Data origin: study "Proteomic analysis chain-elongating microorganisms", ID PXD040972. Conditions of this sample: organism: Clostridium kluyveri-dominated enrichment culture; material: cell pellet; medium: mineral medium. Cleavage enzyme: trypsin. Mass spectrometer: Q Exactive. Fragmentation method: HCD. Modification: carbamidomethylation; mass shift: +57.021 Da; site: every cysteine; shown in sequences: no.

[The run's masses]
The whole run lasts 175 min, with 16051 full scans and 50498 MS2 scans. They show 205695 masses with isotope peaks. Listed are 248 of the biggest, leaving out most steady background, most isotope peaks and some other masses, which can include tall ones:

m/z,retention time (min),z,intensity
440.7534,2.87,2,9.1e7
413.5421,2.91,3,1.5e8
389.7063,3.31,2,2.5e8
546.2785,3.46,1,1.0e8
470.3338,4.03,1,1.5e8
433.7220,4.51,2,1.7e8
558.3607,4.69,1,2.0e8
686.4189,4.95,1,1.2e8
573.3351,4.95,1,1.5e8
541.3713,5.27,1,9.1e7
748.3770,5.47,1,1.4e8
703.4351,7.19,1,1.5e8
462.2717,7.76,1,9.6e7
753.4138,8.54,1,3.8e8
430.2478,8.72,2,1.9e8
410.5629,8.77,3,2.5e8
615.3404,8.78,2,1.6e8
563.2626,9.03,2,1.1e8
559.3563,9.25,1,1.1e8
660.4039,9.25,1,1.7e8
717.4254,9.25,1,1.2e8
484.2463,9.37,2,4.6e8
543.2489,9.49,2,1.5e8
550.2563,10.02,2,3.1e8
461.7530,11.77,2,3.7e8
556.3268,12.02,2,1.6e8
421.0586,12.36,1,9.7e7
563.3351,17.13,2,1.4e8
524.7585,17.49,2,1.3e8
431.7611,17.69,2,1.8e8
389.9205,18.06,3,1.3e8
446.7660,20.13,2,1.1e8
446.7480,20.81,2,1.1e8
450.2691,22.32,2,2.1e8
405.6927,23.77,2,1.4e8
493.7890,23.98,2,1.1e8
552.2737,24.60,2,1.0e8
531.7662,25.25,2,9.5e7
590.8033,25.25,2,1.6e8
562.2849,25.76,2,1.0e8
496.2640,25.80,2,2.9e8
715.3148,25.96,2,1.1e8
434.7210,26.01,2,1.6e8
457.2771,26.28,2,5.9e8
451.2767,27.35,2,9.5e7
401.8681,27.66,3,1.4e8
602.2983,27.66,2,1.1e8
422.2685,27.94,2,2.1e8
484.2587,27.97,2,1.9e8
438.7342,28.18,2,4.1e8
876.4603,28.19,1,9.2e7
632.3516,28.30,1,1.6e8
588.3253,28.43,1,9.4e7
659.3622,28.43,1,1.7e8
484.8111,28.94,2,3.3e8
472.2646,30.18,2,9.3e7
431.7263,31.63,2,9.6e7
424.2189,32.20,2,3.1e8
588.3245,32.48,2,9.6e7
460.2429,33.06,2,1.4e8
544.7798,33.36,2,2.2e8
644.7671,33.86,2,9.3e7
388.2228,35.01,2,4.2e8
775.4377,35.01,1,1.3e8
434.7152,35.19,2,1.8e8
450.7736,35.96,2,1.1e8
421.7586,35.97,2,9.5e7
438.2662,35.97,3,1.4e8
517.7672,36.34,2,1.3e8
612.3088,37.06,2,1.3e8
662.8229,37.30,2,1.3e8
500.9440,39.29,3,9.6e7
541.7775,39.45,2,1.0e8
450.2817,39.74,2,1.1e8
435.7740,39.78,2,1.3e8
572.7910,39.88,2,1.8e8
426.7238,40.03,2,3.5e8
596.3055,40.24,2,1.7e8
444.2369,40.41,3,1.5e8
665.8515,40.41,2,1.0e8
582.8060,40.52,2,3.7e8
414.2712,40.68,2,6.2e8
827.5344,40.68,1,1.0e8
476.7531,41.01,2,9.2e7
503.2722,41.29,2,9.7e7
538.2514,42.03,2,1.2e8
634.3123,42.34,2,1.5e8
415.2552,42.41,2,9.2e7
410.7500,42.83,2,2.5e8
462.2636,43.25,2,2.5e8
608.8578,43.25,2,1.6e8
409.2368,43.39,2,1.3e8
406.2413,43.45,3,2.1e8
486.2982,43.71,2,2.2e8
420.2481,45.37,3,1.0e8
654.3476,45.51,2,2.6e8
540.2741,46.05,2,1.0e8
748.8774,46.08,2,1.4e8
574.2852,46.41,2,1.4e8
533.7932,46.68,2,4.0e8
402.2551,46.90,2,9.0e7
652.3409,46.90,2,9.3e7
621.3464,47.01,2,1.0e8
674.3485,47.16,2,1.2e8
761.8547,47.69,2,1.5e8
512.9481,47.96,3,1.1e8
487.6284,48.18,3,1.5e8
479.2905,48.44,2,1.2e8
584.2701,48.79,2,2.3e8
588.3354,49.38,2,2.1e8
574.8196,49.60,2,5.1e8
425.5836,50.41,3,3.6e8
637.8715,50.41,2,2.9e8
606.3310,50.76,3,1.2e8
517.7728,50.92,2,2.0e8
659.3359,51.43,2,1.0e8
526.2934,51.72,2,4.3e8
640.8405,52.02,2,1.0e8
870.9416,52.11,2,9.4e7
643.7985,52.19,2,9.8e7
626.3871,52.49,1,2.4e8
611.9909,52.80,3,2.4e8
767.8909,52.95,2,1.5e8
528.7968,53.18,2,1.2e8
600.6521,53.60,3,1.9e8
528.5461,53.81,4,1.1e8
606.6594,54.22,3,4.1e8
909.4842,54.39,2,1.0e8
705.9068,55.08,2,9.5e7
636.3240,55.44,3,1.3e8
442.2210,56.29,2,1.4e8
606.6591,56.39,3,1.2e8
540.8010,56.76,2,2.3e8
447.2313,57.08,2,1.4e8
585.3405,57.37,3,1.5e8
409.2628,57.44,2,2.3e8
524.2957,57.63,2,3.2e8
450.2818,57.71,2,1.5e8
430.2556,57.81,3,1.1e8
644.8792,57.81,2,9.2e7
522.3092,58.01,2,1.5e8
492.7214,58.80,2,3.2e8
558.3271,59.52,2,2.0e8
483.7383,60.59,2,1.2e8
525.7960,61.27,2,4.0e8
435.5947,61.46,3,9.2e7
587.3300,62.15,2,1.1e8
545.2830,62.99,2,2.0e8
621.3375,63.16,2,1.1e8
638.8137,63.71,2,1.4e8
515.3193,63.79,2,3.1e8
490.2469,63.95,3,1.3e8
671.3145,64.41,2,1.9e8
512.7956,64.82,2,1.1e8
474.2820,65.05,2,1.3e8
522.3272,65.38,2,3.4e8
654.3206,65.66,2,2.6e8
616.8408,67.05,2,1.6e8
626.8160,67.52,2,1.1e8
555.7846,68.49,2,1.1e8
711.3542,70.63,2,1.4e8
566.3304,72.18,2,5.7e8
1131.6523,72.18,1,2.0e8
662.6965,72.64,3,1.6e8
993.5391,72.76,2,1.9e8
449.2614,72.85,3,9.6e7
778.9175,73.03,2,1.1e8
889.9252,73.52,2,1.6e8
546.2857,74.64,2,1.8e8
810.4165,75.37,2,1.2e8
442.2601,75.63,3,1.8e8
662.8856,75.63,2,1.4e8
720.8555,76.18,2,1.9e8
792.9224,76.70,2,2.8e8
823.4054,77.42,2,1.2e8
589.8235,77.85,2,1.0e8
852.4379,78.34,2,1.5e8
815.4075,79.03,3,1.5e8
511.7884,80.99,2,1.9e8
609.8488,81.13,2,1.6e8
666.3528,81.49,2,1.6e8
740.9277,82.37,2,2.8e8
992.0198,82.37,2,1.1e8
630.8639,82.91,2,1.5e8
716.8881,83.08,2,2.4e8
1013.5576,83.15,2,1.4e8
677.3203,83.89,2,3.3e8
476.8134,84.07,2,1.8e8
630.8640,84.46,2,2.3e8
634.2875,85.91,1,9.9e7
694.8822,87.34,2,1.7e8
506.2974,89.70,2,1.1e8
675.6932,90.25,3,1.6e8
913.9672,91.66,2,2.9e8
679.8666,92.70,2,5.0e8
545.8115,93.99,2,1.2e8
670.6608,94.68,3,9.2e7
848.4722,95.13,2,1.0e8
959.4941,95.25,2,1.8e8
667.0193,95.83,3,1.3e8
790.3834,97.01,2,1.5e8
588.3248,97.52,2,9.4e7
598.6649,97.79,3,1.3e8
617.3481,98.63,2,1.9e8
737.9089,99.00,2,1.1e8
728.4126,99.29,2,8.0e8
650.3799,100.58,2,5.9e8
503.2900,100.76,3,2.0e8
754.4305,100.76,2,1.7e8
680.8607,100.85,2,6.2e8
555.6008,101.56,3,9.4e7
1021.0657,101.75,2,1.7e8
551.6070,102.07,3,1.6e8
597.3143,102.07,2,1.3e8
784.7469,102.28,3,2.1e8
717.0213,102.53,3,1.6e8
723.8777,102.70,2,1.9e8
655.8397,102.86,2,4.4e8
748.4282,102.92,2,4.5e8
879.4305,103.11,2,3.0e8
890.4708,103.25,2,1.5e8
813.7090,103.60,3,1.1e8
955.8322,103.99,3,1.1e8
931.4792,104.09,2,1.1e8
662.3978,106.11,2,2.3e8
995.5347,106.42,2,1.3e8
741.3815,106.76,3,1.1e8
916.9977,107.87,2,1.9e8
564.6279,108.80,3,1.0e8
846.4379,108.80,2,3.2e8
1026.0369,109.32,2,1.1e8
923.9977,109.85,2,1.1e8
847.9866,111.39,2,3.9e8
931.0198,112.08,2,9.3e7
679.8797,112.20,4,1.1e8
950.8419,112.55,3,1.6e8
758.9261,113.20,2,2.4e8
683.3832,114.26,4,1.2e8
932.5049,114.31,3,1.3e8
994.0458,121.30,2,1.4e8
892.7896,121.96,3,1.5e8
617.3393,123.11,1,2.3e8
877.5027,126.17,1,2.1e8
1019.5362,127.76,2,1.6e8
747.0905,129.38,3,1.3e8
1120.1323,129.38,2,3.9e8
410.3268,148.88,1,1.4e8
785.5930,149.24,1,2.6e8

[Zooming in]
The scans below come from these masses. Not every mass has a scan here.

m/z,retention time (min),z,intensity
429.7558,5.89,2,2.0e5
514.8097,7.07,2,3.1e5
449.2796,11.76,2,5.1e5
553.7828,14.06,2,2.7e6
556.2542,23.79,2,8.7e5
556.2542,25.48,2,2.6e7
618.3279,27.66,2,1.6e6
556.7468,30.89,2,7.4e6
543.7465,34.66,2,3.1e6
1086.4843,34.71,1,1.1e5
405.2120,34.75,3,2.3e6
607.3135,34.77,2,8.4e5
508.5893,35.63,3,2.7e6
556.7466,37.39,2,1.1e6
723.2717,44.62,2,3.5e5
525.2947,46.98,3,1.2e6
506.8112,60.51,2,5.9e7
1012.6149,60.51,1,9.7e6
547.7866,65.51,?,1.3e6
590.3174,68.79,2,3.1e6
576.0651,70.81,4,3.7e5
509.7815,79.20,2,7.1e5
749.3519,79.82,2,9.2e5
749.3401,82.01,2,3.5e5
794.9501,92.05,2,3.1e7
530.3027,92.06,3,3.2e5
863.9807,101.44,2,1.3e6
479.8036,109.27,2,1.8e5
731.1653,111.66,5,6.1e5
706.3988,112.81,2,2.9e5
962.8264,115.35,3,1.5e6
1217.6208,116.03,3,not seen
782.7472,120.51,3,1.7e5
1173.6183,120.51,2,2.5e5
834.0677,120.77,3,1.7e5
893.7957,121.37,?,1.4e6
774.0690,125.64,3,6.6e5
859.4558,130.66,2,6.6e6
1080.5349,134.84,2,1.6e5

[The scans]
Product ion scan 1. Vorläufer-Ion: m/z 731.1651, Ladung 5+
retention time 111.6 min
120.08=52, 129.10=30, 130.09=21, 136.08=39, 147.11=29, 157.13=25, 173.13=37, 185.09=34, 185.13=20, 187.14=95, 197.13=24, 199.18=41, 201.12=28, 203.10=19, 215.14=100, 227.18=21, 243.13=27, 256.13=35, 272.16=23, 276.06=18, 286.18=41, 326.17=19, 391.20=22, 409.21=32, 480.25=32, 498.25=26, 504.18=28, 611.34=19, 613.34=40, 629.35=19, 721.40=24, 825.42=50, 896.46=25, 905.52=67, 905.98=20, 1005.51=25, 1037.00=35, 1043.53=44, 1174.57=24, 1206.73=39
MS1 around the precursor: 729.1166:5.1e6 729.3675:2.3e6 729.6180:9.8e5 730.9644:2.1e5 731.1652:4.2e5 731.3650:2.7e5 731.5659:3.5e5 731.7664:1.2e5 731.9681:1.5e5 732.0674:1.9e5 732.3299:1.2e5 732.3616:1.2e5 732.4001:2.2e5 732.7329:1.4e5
Possible sequences:
  ELTTAIISTVTEEGFPHAMPVHLMFAPDHSTIR via the M+3 peak 0.60
Interpreted peaks: imm F (120.08) | a(2) (215.14) | b(2) (243.13) | internal-TAI (286.18) | b(3)-H2O (326.17) | b(5)-H2O (498.25) | b(6)-H2O (611.34) | y(5) (613.34) | b(6) (629.35) | y(7) (825.42) | y(8) (896.46) | y(9) (1043.53) | y(10) (1174.57)

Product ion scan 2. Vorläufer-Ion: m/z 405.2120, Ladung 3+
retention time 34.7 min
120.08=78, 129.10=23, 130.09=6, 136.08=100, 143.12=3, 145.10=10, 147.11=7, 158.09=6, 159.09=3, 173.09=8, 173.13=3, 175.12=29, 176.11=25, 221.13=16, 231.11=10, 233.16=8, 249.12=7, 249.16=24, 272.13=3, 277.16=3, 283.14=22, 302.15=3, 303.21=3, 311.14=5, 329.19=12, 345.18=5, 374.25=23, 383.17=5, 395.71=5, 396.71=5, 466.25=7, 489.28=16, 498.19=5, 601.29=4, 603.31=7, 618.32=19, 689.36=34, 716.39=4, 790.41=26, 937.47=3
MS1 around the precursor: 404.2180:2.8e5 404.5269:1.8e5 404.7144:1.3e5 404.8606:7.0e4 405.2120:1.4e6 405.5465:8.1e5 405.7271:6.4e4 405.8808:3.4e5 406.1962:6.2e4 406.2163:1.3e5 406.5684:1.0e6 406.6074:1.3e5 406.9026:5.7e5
Possible sequences:
  IYFTAEDAKR 0.99
Interpreted peaks: imm F (120.08) | imm Y (136.08) | internal-TA-CO (145.10) | y(1)-NH3 (158.09) | internal-TA (173.09) | y(1) (175.12) | internal-FT-CO (221.13) | internal-FT-H2O (231.11) | internal-FT (249.12) | a(2) (249.16) | b(2) (277.16) | internal-YF-CO (283.14) | y(2) (303.21) | internal-YF (311.14) | y(6) 2+ (345.18) | y(3) (374.25) | y(7) 2+ (395.71) | y(4) (489.28) | y(5)-NH3 (601.29) | y(5) (618.32) | y(6) (689.36) | y(7) (790.41) | y(8) (937.47)

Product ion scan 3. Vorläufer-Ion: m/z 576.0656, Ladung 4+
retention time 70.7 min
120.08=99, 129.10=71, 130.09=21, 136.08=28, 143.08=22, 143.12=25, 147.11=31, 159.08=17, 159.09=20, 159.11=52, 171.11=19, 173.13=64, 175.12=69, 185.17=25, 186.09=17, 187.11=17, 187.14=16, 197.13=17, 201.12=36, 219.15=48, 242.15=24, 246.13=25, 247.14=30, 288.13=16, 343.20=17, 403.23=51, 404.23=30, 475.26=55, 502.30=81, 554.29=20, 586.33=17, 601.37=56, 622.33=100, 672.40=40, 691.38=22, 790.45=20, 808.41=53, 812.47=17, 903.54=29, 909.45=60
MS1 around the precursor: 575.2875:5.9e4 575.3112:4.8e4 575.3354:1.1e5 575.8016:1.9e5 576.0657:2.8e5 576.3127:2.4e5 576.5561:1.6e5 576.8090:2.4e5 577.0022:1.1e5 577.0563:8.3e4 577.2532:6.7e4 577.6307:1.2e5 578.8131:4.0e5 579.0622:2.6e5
Possible sequences:
  DAKKGLATLCIGGGQGTAVVVER via the M+1 peak 0.90
Interpreted peaks: a(2) (159.08) | y(1) (175.12) | internal-GLA (242.15) | internal-GLAT (343.20) | y(3) (403.23) | y(4) (502.30) | b(11) 2+ (586.33) | y(5) (601.37) | y(6) (672.40) | y(8)-H2O (812.47)

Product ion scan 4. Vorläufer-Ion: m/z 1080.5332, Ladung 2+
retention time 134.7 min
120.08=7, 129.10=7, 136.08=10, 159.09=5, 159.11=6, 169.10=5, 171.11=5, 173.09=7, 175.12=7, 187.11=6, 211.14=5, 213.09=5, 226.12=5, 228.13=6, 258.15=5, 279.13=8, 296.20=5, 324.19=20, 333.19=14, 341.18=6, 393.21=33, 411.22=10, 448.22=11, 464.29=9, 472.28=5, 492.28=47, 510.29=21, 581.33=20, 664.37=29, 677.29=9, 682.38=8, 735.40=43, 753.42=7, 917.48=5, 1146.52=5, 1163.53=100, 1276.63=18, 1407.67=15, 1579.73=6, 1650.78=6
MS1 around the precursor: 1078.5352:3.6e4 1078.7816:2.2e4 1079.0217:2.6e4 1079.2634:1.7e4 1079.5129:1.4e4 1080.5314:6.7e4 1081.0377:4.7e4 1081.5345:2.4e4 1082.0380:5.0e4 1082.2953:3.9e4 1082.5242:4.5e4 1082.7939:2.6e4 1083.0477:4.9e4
Possible sequences:
  (-17.03)-QLVSVATAMIPFLENDDASR 0.99
Interpreted peaks: imm F (120.08) | internal-VS-CO (159.11) | internal-VS-H2O (169.10) | internal-VA (171.11) | internal-AT (173.09) | y(1) (175.12) | internal-VS (187.11) | internal-IP (211.14) | internal-SVA (258.15) | a(3) (296.20) | b(3) (324.19) | y(3) (333.19) | b(4)-H2O (393.21) | b(4) (411.22) | y(4) (448.22) | b(5)-H2O (492.28) | b(5) (510.29) | b(6) (581.33) | b(7)-H2O (664.37) | y(6) (677.29) | b(7) (682.38) | b(8)-H2O (735.40) | b(8) (753.42) | y(10)-NH3 (1146.52) | y(10) (1163.53) | y(11) (1276.63) | y(12) (1407.67) | y(14) (1579.73) | y(15) (1650.78)

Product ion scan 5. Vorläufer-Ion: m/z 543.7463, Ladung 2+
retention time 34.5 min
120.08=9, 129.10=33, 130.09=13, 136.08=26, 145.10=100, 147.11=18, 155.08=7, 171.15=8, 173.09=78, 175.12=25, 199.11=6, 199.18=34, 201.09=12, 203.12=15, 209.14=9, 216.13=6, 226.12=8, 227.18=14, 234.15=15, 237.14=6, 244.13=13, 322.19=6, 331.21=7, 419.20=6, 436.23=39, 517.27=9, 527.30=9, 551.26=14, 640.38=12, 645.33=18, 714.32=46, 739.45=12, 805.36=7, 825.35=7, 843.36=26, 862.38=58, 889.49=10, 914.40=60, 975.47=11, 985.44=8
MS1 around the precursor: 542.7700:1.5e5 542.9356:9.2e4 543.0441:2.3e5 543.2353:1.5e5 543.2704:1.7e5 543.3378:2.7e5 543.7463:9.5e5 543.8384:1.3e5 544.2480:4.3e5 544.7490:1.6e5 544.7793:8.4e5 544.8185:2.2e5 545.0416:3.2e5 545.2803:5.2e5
Possible sequences:
  TAAEYDNFR 0.99
Interpreted peaks: imm F (120.08) | imm Y (136.08) | a(2) (145.10) | b(2)-H2O (155.08) | b(2) (173.09) | y(1) (175.12) | internal-AE (201.09) | a(3) (216.13) | b(3)-H2O (226.12) | b(3) (244.13) | y(2) (322.19) | y(3)-NH3 (419.20) | y(3) (436.23) | y(4) (551.26) | y(5) (714.32) | y(6)-H2O (825.35) | y(6) (843.36) | y(7) (914.40) | y(8) (985.44)

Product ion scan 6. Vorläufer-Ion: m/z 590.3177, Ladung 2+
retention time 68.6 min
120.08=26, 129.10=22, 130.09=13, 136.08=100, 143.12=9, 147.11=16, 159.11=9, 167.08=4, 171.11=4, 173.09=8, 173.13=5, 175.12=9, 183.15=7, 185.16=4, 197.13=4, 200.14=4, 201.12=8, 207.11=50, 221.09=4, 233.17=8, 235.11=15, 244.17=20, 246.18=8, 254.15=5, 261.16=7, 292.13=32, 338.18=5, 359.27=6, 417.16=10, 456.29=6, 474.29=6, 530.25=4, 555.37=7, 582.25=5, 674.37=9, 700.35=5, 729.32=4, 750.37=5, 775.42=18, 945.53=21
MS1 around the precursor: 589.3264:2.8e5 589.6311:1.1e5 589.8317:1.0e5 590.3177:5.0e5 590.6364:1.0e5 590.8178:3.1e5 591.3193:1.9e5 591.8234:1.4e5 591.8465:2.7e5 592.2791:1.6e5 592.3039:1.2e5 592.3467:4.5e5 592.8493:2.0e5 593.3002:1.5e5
Possible sequences:
  AYGLTAEDIVK 0.99
Interpreted peaks: y(1)-H2O (129.10) | y(1)-NH3 (130.09) | imm Y (136.08) | internal-GL-CO (143.12) | y(1) (147.11) | internal-GL (171.11) | internal-TA (173.09) | a(2) (207.11) | internal-YG (221.09) | b(2) (235.11) | y(2) (246.18) | b(3) (292.13) | y(3) (359.27) | internal-TAED (417.16) | y(4) (474.29) | y(6) (674.37) | y(7) (775.42) | y(9) (945.53)

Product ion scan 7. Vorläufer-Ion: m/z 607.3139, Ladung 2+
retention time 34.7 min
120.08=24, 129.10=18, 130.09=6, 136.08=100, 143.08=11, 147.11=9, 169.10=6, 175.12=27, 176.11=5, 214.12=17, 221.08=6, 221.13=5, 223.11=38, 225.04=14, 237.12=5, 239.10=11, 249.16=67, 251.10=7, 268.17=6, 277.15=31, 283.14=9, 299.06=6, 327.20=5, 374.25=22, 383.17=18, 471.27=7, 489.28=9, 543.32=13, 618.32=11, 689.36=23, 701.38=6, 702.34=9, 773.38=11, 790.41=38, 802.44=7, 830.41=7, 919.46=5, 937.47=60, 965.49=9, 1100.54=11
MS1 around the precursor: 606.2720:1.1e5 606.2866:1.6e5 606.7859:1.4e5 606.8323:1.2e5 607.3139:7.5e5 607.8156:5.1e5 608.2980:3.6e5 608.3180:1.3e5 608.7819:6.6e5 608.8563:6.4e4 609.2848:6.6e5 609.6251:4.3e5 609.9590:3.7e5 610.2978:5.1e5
The same neutral mass as scan 2, in a different charge state and at about the same time. Recurring here: that scan's b(2), y(1), y(3), y(4), y(5), y(6), y(7) and y(8).
Possible sequences:
  IYFTAEDAKR 0.99
Interpreted peaks: imm F (120.08) | imm Y (136.08) | y(1) (175.12) | a(2) (249.16) | b(2) (277.15) | y(3) (374.25) | y(4)-H2O (471.27) | y(4) (489.28) | y(5) (618.32) | y(6) (689.36) | y(7)-NH3 (773.38) | y(7) (790.41) | y(8)-H2O (919.46) | y(8) (937.47) | y(9) (1100.54)

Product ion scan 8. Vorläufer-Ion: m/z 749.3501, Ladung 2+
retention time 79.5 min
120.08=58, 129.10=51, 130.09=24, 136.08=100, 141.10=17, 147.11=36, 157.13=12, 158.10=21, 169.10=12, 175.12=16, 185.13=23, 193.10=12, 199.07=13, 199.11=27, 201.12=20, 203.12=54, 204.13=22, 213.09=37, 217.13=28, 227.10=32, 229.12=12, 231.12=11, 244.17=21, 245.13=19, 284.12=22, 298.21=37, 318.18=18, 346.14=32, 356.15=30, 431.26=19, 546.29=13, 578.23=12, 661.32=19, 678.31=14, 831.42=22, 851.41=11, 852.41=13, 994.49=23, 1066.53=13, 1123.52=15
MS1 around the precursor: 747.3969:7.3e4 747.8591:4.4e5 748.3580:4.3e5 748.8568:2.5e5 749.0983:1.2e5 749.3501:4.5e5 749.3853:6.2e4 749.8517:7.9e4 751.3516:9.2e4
Possible sequences:
  FPEEYGIDDLNGK via the M+1 peak 0.99
Interpreted peaks: imm F (120.08) | y(1)-H2O (129.10) | y(1)-NH3 (130.09) | imm Y (136.08) | y(1) (147.11) | internal-PE-CO (199.11) | internal-ID-CO (201.12) | y(2) (204.13) | a(2) (217.13) | internal-PE (227.10) | internal-ID (229.12) | b(2) (245.13) | y(3) (318.18) | y(4) (431.26) | y(5) (546.29) | y(6) (661.32) | y(8) (831.42) | y(9) (994.49) | y(10) (1123.52)

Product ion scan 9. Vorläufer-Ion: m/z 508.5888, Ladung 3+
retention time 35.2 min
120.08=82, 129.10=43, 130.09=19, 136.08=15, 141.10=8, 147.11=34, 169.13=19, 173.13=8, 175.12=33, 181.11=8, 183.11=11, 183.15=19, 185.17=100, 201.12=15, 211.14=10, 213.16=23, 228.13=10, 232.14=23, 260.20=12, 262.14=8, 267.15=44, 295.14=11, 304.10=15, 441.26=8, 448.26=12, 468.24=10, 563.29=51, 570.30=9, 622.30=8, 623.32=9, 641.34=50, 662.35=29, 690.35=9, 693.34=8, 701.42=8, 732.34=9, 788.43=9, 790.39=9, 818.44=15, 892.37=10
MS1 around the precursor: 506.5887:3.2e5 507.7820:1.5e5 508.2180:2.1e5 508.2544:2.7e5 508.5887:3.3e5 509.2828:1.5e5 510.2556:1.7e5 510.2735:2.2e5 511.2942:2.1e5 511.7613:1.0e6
Possible sequences:
  VIPIAHCGPGCVDK via the M+1 peak 0.90
Interpreted peaks: y(1)-H2O (129.10) | y(1)-NH3 (130.09) | y(1) (147.11) | y(3) 2+ (181.11) | a(2) (185.17) | b(2) (213.16) | y(2) (262.14) | y(7) (732.34) | y(8) (892.37)

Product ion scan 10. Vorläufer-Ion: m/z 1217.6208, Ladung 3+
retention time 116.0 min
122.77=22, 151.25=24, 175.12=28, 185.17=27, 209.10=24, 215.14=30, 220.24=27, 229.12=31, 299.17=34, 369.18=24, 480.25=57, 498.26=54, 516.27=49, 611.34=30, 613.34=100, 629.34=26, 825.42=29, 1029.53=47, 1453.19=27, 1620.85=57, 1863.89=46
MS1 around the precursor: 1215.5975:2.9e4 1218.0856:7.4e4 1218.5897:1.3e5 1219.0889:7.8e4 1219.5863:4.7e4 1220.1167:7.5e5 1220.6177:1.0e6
Possible sequences:
  ELTTAIISTVTEEGFPHAMPVHLMFAPDHSTIR via the M+2 peak 0.60
Interpreted peaks: y(1) (175.12) | a(2) (215.14) | b(5)-H2O (498.26) | b(5) (516.27) | b(6)-H2O (611.34) | y(5) (613.34) | b(6) (629.34) | y(7) (825.42) | y(14) (1620.85)

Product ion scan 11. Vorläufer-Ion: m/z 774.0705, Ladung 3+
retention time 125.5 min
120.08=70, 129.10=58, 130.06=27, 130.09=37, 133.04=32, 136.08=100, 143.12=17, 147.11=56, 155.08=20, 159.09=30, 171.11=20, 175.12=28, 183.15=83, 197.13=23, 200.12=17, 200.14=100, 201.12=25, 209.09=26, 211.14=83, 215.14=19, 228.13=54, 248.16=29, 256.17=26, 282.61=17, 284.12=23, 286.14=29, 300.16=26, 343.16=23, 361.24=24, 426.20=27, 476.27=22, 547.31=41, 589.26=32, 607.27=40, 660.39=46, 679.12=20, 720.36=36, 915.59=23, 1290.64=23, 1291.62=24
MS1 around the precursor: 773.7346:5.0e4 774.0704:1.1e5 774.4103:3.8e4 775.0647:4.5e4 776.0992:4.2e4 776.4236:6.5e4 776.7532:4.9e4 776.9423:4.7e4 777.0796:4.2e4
Possible sequences:
  NLDTYIPIVGDCANIIADLTK via the M+1 peak 0.98
Interpreted peaks: y(1)-H2O (129.10) | y(1)-NH3 (130.09) | imm C(cam) (133.04) | imm Y (136.08) | y(1) (147.11) | internal-IP-CO (183.15) | internal-LT-H2O (197.13) | a(2) (200.14) | internal-IP (211.14) | internal-LT (215.14) | b(2) (228.13) | y(2) (248.16) | internal-IAD (300.16) | b(3) (343.16) | y(3) (361.24) | b(4)-H2O (426.20) | y(4) (476.27) | y(5) (547.31) | b(5)-H2O (589.26) | b(5) (607.27) | y(6) (660.39) | b(6) (720.36) | y(12) (1290.64)

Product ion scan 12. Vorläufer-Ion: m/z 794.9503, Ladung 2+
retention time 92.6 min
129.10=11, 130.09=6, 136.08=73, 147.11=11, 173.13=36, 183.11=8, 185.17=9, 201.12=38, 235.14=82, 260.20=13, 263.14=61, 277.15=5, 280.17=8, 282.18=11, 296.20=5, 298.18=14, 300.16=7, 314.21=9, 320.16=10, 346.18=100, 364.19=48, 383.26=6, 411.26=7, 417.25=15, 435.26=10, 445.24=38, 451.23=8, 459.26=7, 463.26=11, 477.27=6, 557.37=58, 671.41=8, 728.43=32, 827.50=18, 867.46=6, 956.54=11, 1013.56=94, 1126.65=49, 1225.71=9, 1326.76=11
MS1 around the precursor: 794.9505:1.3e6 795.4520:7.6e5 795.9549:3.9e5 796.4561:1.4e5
Possible sequences:
  YVTVIGEVGNPSIIK 0.99
Interpreted peaks: y(1)-H2O (129.10) | y(1)-NH3 (130.09) | imm Y (136.08) | y(1) (147.11) | internal-VT-CO (173.13) | internal-VT-H2O (183.11) | internal-VT (201.12) | a(2) (235.14) | y(2) (260.20) | b(2) (263.14) | internal-PSI-H2O (280.17) | internal-TVI-H2O (296.20) | internal-PSI (298.18) | internal-IGE (300.16) | internal-TVI (314.21) | b(3)-H2O (346.18) | b(3) (364.19) | internal-PSII (411.26) | a(4) (435.26) | b(4)-H2O (445.24) | b(4) (463.26) | y(5) (557.37) | y(6) (671.41) | y(7) (728.43) | y(8) (827.50) | y(9) (956.54) | y(10) (1013.56) | y(11) (1126.65) | y(12) (1225.71) | y(13) (1326.76)

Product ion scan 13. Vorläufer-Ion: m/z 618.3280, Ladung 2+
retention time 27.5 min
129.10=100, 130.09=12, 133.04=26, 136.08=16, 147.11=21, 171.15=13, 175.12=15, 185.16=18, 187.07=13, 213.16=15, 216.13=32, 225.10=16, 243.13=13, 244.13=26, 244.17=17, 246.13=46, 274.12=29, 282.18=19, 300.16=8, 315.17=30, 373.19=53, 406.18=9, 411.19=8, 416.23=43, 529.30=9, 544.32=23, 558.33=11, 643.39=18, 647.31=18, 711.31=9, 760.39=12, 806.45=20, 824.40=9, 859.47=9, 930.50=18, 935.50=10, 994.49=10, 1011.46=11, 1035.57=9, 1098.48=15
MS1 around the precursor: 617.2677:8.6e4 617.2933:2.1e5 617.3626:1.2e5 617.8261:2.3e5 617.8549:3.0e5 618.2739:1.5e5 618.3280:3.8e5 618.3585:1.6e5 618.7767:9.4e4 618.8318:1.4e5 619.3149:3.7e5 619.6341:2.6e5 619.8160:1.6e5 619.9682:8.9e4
Possible sequences:
  EGLEYVKPGSR via the M+1 peak 0.99
Interpreted peaks: imm Y (136.08) | y(1) (175.12) | b(2) (187.07) | b(3) (300.16) | b(4)-H2O (411.19) | y(4) (416.23) | y(5) (544.32) | y(6) (643.39) | y(7) (806.45) | y(8) (935.50)

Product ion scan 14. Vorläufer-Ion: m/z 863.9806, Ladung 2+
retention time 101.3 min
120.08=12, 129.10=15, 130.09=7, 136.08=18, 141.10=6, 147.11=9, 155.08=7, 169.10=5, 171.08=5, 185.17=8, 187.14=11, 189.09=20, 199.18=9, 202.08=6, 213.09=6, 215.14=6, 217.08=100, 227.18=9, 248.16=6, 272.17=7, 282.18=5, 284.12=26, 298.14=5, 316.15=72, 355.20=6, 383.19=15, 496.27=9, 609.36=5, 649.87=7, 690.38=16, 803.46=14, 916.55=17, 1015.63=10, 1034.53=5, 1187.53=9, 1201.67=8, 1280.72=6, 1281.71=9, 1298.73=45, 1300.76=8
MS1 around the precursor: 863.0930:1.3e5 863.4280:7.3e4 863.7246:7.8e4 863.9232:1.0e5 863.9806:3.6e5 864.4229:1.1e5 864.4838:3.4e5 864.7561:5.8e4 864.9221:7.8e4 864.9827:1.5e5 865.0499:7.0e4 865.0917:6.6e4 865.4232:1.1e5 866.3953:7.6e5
Possible sequences:
  SEVLPGEVLLNTNLTK 0.99
Interpreted peaks: y(1)-H2O (129.10) | y(1)-NH3 (130.09) | y(1) (147.11) | internal-PG (155.08) | internal-LT-CO (187.14) | a(2) (189.09) | internal-LL-CO (199.18) | internal-LT (215.14) | b(2) (217.08) | internal-LL (227.18) | y(2) (248.16) | internal-PGE (284.12) | b(3)-H2O (298.14) | b(3) (316.15) | internal-PGEV (383.19) | internal-PGEVL (496.27) | internal-PGEVLL (609.36) | y(12) 2+ (649.87) | y(6) (690.38) | y(7) (803.46) | y(8) (916.55) | y(11) (1201.67) | y(12)-H2O (1280.72) | y(12)-NH3 (1281.71) | y(12) (1298.73)

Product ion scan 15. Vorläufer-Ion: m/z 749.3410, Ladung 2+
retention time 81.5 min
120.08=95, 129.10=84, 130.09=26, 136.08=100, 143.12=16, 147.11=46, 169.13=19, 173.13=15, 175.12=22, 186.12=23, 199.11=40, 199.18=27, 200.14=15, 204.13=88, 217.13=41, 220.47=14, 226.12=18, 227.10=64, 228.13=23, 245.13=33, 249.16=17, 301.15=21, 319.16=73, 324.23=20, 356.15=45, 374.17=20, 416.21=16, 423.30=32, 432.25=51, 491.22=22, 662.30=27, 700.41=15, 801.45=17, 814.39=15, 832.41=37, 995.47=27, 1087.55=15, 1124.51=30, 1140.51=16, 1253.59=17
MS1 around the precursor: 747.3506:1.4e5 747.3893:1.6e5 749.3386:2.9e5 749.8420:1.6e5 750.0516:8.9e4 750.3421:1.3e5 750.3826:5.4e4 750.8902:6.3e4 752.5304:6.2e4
Possible sequences:
  FPEEYGIDDLN(+0.98)GK 0.99
Interpreted peaks: imm F (120.08) | y(1)-H2O (129.10) | y(1)-NH3 (130.09) | imm Y (136.08) | y(1) (147.11) | y(2)-H2O (186.12) | internal-PE-CO (199.11) | y(2) (204.13) | a(2) (217.13) | internal-PE (227.10) | b(2) (245.13) | y(3)-H2O (301.15) | y(3) (319.16) | internal-PEE (356.15) | b(3) (374.17) | y(4) (432.25) | y(6) (662.30) | y(8)-H2O (814.39) | y(8) (832.41) | y(9) (995.47) | y(10) (1124.51)

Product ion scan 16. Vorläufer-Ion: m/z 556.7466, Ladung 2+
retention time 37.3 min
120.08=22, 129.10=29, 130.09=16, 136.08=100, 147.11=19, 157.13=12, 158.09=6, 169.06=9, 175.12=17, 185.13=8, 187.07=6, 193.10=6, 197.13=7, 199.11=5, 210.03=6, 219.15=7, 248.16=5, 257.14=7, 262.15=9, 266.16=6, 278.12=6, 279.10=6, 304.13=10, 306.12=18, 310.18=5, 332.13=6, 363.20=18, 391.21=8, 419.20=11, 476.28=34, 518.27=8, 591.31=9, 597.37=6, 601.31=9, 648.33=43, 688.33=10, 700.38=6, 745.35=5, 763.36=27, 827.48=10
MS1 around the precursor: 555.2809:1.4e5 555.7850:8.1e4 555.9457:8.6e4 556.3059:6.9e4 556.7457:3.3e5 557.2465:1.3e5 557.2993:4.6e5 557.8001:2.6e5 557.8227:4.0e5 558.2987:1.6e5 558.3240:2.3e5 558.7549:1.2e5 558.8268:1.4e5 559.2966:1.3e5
Possible sequences:
  EGYN(+0.98)GDLTSR 0.65
  EGYN(+0.98)GDITSR 0.35
I/L variants: identical fragment masses.
Interpreted peaks (best match): imm Y (136.08) | y(1)-NH3 (158.09) | b(2)-H2O (169.06) | y(1) (175.12) | b(2) (187.07) | y(2) (262.15) | internal-YN(+0.98) (279.10) | b(3)-H2O (332.13) | y(3) (363.20) | y(4) (476.28) | y(5) (591.31) | y(6) (648.33) | y(7)-H2O (745.35) | y(7) (763.36)

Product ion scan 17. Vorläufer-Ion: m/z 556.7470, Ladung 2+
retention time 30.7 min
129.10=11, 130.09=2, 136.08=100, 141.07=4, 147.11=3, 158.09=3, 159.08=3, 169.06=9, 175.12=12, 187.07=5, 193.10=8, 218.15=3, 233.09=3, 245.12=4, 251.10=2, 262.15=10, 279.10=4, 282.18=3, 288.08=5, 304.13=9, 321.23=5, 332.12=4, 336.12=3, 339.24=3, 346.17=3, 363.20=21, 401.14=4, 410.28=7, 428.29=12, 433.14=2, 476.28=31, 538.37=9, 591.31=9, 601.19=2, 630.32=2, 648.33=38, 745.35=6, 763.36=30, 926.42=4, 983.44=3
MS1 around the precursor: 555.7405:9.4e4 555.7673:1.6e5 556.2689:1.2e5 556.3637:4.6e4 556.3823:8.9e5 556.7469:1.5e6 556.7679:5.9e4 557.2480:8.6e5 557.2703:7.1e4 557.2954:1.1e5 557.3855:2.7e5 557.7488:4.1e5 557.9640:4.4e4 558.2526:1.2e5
Possible sequences:
  EGYN(+0.98)GDLTSR 0.65
  EGYN(+0.98)GDITSR 0.35
I/L variants: identical fragment masses.
Interpreted peaks (best match): imm Y (136.08) | y(1)-NH3 (158.09) | a(2) (159.08) | b(2)-H2O (169.06) | y(1) (175.12) | b(2) (187.07) | y(2)-NH3 (245.12) | internal-YN(+0.98)-CO (251.10) | y(2) (262.15) | internal-YN(+0.98) (279.10) | internal-N(+0.98)GD (288.08) | b(3)-H2O (332.12) | internal-GYN(+0.98) (336.12) | y(3)-NH3 (346.17) | y(3) (363.20) | y(4) (476.28) | y(5) (591.31) | y(6)-H2O (630.32) | y(6) (648.33) | y(7)-H2O (745.35) | y(7) (763.36) | y(8) (926.42) | y(9) (983.44)

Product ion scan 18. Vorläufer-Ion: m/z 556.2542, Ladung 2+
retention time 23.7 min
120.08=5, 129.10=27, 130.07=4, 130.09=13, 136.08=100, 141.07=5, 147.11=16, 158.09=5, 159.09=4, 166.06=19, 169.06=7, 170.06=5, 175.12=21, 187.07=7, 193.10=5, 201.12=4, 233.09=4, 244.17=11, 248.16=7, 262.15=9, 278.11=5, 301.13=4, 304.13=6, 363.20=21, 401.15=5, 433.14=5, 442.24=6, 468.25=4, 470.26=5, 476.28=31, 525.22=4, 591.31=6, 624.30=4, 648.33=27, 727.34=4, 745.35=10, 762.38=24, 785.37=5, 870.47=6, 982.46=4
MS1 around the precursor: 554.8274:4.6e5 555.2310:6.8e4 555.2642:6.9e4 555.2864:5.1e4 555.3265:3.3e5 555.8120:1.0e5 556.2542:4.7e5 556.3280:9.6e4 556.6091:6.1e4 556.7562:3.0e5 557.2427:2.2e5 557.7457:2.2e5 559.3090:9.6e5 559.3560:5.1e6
Possible sequences:
  EGYNGDLTSR 0.65
  EGYNGDITSR 0.30
I/L variants: identical fragment masses.
Interpreted peaks (best match): imm Y (136.08) | y(1)-NH3 (158.09) | b(2)-H2O (169.06) | y(1) (175.12) | b(2) (187.07) | y(2) (262.15) | internal-YN (278.11) | y(3) (363.20) | y(4) (476.28) | y(5) (591.31) | y(6) (648.33) | y(7)-NH3 (745.35) | y(7) (762.38) | y(9) (982.46)

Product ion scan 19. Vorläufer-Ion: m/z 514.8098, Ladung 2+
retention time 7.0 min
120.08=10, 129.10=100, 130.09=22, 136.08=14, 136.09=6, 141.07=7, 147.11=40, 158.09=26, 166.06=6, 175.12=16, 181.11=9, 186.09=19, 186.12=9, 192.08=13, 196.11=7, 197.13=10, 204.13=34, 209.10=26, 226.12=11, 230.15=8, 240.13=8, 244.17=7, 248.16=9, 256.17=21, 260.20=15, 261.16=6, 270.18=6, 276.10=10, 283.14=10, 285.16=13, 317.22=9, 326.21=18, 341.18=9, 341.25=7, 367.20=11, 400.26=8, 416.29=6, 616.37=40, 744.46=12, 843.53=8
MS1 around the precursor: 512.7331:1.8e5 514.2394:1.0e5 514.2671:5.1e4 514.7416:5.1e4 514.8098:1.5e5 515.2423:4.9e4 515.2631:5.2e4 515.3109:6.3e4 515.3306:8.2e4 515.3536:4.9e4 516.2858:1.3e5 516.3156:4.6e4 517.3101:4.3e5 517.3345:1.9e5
Possible sequences:
  NAVKPGITTK 0.99
Interpreted peaks: y(1)-H2O (129.10) | y(1)-NH3 (130.09) | y(1) (147.11) | a(2) (158.09) | b(2) (186.09) | y(2)-H2O (230.15) | y(2) (248.16) | b(3) (285.16) | y(6) (616.37) | y(7) (744.46) | y(8) (843.53)

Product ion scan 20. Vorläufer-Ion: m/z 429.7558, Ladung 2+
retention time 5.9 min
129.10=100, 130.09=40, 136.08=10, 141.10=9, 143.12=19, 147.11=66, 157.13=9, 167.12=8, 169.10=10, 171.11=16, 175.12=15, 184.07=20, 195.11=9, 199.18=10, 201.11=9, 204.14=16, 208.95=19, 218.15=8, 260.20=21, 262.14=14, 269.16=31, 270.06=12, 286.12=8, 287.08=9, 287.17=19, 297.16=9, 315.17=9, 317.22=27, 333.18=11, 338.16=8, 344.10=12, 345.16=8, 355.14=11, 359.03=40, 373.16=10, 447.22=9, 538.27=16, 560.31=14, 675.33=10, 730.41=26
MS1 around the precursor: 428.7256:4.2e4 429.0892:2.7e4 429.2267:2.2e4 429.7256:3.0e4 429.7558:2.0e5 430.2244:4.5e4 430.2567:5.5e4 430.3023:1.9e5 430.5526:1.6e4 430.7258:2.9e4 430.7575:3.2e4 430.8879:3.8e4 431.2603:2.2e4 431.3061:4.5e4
Possible sequences:
  KGILNADK 0.99
Interpreted peaks: y(1)-H2O (129.10) | y(1)-NH3 (130.09) | y(1) (147.11) | b(2)-NH3 (169.10) | y(2) (262.14) | y(3)-H2O (315.17) | y(3) (333.18) | y(4) (447.22) | y(5) (560.31) | y(7) (730.41)

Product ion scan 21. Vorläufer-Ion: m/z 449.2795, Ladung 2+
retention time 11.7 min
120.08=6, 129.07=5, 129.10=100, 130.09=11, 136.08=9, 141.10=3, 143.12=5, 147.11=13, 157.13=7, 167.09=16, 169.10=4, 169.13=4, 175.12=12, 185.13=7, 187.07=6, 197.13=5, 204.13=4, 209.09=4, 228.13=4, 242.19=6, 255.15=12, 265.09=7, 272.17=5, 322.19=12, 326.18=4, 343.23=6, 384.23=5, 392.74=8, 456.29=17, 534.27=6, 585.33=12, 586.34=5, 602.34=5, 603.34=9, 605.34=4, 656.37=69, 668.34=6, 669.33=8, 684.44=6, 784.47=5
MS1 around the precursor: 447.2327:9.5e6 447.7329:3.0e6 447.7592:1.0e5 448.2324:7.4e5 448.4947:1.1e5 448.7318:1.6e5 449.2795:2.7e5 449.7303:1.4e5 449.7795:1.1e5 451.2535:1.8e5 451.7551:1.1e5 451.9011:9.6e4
Possible sequences:
  IKAEIAPR 0.95
Interpreted peaks: y(1) (175.12) | b(2) (242.19) | y(2)-NH3 (255.15) | y(2) (272.17) | y(3)-NH3 (326.18) | y(7)-NH3 2+ (384.23) | y(7) 2+ (392.74) | y(4) (456.29) | y(5) (585.33) | y(6) (656.37) | y(7) (784.47)

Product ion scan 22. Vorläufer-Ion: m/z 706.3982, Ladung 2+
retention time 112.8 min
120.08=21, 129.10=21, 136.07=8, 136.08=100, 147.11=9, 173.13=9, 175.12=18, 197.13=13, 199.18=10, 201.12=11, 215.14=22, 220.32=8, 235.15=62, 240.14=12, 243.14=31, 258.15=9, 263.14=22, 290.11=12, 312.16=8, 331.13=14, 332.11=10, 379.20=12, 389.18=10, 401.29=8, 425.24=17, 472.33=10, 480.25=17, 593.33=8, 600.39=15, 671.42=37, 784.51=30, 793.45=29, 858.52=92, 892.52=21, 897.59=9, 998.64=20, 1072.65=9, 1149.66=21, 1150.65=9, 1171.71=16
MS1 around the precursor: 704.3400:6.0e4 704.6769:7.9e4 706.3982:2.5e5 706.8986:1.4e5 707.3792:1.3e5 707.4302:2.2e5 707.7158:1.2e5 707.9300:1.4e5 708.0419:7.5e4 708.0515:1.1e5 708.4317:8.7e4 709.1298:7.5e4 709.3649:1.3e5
Possible sequences:
  VYGSLVSLLTTMK 0.99
Interpreted peaks: y(1)-H2O (129.10) | imm Y (136.08) | y(1) (147.11) | a(2) (235.15) | internal-GSL-H2O (240.14) | internal-GSL (258.15) | b(2) (263.14) | y(3) (379.20) | b(4)-H2O (389.18) | y(4) (480.25) | y(5) (593.33) | y(7) (793.45) | y(8) (892.52) | y(11) (1149.66)

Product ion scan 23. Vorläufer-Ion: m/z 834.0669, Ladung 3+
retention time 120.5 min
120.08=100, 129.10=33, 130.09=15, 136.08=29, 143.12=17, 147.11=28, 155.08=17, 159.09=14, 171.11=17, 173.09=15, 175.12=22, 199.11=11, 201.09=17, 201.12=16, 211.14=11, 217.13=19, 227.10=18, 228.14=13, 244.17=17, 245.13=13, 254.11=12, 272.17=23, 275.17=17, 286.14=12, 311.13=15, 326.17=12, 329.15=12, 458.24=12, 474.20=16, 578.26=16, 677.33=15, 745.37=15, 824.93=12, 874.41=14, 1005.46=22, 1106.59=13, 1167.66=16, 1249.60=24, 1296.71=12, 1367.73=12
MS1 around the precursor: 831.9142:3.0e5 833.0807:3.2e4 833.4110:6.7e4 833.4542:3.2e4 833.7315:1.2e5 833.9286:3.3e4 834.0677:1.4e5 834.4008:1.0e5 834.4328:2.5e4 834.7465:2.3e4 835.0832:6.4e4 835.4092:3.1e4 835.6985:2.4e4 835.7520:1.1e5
Possible sequences:
  AGDGVVLASDAFFPFNDVVCEAAK via the M+1 peak 0.60
Interpreted peaks: imm F (120.08) | y(1)-H2O (129.10) | y(1)-NH3 (130.09) | y(1) (147.11) | y(2)-NH3 (201.12) | internal-NDV (329.15) | internal-PFND (474.20) | y(5) (578.26) | y(6) (677.33) | y(8)-NH3 (874.41) | y(9) (1005.46) | y(11) (1249.60)

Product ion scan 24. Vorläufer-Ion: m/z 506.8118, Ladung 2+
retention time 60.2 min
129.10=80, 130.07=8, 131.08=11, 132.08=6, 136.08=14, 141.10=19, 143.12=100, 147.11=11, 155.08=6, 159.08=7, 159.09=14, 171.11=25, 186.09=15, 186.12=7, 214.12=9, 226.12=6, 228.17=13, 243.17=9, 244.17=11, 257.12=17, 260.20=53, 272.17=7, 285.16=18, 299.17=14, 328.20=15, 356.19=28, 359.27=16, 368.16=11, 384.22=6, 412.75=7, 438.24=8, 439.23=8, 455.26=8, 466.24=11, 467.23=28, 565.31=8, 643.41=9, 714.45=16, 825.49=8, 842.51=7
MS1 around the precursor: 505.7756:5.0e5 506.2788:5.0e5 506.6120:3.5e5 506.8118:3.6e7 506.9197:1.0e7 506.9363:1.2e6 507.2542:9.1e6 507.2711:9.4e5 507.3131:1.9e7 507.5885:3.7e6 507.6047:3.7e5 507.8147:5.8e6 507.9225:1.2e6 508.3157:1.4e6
Possible sequences:
  GLQAANVVKL 0.99
Interpreted peaks: a(2) (143.12) | b(2) (171.11) | y(2)-NH3 (243.17) | internal-AAN (257.12) | y(2) (260.20) | internal-ANV (285.16) | b(3) (299.17) | internal-AANV (356.19) | y(3) (359.27) | internal-LQAA (384.22) | y(6) (643.41) | y(7) (714.45) | y(8)-NH3 (825.49) | y(8) (842.51)

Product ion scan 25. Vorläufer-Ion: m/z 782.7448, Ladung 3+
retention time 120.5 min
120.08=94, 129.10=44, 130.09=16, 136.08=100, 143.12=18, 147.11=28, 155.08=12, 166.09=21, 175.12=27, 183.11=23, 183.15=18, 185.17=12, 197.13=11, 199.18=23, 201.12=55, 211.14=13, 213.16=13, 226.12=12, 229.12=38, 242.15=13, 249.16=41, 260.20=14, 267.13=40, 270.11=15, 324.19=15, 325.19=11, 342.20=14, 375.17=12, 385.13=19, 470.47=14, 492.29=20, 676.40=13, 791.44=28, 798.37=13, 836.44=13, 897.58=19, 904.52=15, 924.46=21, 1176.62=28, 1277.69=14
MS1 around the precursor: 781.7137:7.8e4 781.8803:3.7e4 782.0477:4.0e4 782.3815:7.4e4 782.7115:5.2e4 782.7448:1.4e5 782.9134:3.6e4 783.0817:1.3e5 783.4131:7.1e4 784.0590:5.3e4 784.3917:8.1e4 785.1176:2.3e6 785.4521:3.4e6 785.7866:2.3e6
Possible sequences:
  EVIVTDPMLATGGSAIDAITMLK 0.90
Interpreted peaks: y(1)-H2O (129.10) | y(1)-NH3 (130.09) | y(1) (147.11) | a(2) (201.12) | b(2) (229.12) | y(2) (260.20) | b(3)-H2O (324.19) | b(3) (342.20) | y(4) (492.29) | y(6) (676.40) | y(7) (791.44) | y(17)-H2O 2+ (836.44) | y(8) (904.52) | y(12) (1176.62) | y(13) (1277.69)

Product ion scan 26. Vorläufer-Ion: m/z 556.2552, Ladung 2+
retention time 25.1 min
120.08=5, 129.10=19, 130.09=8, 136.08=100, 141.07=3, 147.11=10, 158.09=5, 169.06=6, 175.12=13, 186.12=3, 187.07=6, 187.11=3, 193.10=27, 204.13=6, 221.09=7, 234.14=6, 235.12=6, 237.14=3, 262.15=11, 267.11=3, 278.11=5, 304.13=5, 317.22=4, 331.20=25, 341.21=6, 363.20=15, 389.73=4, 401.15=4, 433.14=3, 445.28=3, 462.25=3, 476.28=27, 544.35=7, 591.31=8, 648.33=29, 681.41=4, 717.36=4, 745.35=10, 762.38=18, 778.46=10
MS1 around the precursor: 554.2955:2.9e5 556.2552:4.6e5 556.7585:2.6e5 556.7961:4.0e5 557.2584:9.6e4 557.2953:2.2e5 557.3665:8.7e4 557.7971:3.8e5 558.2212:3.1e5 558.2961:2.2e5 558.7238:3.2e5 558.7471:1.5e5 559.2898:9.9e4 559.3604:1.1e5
Possible sequences:
  EGYNGDLTSR 0.65
  EGYNGDITSR 0.30
I/L variants: identical fragment masses.
Interpreted peaks (best match): imm Y (136.08) | y(1)-NH3 (158.09) | b(2)-H2O (169.06) | y(1) (175.12) | b(2) (187.07) | internal-GY-CO (193.10) | internal-GY (221.09) | y(2) (262.15) | internal-YN (278.11) | y(3) (363.20) | y(4) (476.28) | y(5) (591.31) | y(6) (648.33) | y(7)-NH3 (745.35) | y(7) (762.38)

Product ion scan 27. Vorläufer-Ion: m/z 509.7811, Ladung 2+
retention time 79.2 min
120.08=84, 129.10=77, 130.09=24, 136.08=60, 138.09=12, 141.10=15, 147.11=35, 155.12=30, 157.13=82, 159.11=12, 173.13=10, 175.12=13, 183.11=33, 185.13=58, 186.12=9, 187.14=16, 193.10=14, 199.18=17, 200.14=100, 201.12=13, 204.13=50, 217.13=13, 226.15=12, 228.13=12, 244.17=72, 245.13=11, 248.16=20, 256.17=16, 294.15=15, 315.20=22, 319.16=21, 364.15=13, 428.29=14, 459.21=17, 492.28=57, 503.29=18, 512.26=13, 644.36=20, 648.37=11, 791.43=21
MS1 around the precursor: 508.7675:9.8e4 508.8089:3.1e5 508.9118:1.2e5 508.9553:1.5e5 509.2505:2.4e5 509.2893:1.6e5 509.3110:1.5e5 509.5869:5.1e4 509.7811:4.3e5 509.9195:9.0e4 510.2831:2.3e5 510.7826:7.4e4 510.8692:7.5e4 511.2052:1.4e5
Possible sequences:
  NLFTN(+0.98)IAPK 0.98
Interpreted peaks: imm F (120.08) | y(1)-H2O (129.10) | y(1)-NH3 (130.09) | y(1) (147.11) | a(2) (200.14) | y(2)-H2O (226.15) | b(2) (228.13) | y(2) (244.17) | y(3) (315.20) | internal-FTN(+0.98) (364.15) | y(4) (428.29) | y(6) (644.36) | y(7) (791.43)

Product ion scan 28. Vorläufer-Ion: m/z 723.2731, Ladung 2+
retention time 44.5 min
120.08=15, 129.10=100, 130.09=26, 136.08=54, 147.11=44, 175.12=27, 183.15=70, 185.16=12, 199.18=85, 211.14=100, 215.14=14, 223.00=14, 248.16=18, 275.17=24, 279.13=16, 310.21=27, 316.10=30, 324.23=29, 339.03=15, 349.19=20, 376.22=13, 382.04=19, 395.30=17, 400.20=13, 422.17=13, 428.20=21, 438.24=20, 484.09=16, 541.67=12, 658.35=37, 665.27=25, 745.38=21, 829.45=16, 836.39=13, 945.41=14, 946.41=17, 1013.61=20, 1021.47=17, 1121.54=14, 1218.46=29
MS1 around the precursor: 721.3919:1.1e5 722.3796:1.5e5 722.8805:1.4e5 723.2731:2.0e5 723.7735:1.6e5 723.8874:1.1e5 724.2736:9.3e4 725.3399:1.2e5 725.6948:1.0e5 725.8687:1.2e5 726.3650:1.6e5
Possible sequences: no peptide assigned

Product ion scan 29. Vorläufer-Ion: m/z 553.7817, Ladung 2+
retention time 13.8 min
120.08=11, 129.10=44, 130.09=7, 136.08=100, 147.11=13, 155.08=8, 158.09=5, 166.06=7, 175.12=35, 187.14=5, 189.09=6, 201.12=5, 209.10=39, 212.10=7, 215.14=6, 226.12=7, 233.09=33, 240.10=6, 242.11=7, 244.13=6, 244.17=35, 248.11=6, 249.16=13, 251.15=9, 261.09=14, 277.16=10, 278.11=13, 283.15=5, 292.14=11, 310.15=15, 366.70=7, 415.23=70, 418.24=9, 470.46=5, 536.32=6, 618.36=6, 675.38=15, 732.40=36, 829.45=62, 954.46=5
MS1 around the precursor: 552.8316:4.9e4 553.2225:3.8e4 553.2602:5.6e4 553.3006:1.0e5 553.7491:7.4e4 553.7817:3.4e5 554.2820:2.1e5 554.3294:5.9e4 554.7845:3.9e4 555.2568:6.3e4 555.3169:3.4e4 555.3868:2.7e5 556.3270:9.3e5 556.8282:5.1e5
Possible sequences:
  YNPGGSIKDR 0.99
Interpreted peaks: imm Y (136.08) | internal-PG (155.08) | y(1)-NH3 (158.09) | y(1) (175.12) | internal-SI (201.12) | internal-NP (212.10) | internal-KD (244.13) | b(2)-NH3 (261.09) | b(2) (278.11) | y(7) 2+ (366.70) | y(8) 2+ (415.23) | y(3) (418.24) | y(5) (618.36) | y(6) (675.38) | y(7) (732.40) | y(8) (829.45)

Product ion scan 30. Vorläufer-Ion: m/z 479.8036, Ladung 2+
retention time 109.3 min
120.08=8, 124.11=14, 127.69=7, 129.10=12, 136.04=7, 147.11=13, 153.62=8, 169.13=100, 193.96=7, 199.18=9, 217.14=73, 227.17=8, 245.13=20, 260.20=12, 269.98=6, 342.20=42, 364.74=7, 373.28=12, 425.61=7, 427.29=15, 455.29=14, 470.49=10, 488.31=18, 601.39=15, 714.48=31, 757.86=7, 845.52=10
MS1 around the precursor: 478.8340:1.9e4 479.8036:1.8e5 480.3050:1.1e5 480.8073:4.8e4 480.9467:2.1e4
Possible sequences:
  IMLIDLLK 0.99
Interpreted peaks: y(1)-H2O (129.10) | y(1) (147.11) | internal-LI-CO (199.18) | a(2) (217.14) | internal-LI (227.17) | b(2) (245.13) | y(2) (260.20) | internal-LID (342.20) | y(3) (373.28) | internal-LIDL (455.29) | y(4) (488.31) | y(5) (601.39) | y(6) (714.48) | y(7) (845.52)

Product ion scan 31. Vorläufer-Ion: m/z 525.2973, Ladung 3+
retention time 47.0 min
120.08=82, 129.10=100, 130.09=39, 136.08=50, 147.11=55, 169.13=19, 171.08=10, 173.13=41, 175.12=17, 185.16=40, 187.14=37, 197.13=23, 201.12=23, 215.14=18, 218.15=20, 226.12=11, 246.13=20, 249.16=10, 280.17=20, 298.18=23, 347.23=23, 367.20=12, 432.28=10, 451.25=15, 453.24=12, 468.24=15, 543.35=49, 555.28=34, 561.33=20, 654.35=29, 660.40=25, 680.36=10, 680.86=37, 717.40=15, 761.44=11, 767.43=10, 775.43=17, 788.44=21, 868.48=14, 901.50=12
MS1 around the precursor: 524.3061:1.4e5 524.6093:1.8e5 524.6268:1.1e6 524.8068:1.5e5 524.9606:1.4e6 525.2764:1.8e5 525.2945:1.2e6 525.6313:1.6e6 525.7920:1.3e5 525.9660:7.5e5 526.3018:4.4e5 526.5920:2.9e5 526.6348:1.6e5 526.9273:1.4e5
Possible sequences:
  KGDKYITLVSTGYK via the M+1 peak 0.90
Interpreted peaks: y(1)-H2O (129.10) | y(1)-NH3 (130.09) | imm Y (136.08) | y(1) (147.11) | y(3) (367.20) | y(4) (468.24) | y(5) (555.28) | y(6) (654.35) | y(7) (767.43) | y(8) (868.48)

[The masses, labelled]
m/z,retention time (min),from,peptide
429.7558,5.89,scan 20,KGILNADK
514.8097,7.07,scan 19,NAVKPGITTK
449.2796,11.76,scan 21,IKAEIAPR
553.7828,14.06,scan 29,YNPGGSIKDR
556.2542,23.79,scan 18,EGYNGDLTSR (I or L uncertain)
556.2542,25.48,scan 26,EGYNGDLTSR (I or L uncertain)
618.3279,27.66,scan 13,EGLEYVKPGSR via the M+1 peak
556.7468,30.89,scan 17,EGYN(+0.98)GDLTSR (I or L uncertain)
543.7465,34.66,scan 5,TAAEYDNFR
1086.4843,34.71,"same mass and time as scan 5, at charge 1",TAAEYDNFR
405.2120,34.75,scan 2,IYFTAEDAKR
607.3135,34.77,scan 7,IYFTAEDAKR
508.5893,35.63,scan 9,VIPIAHCGPGCVDK via the M+1 peak
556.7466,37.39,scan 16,EGYN(+0.98)GDLTSR (I or L uncertain)
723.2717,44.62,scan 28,unknown
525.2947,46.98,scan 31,KGDKYITLVSTGYK via the M+1 peak
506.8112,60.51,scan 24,GLQAANVVKL
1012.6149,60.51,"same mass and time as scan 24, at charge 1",GLQAANVVKL
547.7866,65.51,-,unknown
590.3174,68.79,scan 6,AYGLTAEDIVK
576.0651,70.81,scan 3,DAKKGLATLCIGGGQGTAVVVER via the M+1 peak
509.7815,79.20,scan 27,NLFTN(+0.98)IAPK
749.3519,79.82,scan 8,FPEEYGIDDLNGK via the M+1 peak
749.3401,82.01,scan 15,FPEEYGIDDLN(+0.98)GK
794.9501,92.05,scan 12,YVTVIGEVGNPSIIK
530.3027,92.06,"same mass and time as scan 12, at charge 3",YVTVIGEVGNPSIIK
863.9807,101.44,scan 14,SEVLPGEVLLNTNLTK
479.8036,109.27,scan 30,IMLIDLLK
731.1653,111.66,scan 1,ELTTAIISTVTEEGFPHAMPVHLMFAPDHSTIR via the M+3 peak (uncertain)
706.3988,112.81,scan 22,VYGSLVSLLTTMK
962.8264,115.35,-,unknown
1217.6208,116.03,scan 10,ELTTAIISTVTEEGFPHAMPVHLMFAPDHSTIR via the M+2 peak (uncertain)
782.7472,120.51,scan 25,EVIVTDPMLATGGSAIDAITMLK
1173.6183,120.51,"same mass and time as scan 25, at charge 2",EVIVTDPMLATGGSAIDAITMLK
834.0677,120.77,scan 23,AGDGVVLASDAFFPFNDVVCEAAK via the M+1 peak (uncertain)
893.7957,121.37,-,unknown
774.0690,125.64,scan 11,NLDTYIPIVGDCANIIADLTK via the M+1 peak
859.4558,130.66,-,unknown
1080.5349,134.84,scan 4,(-17.03)-QLVSVATAMIPFLENDDASR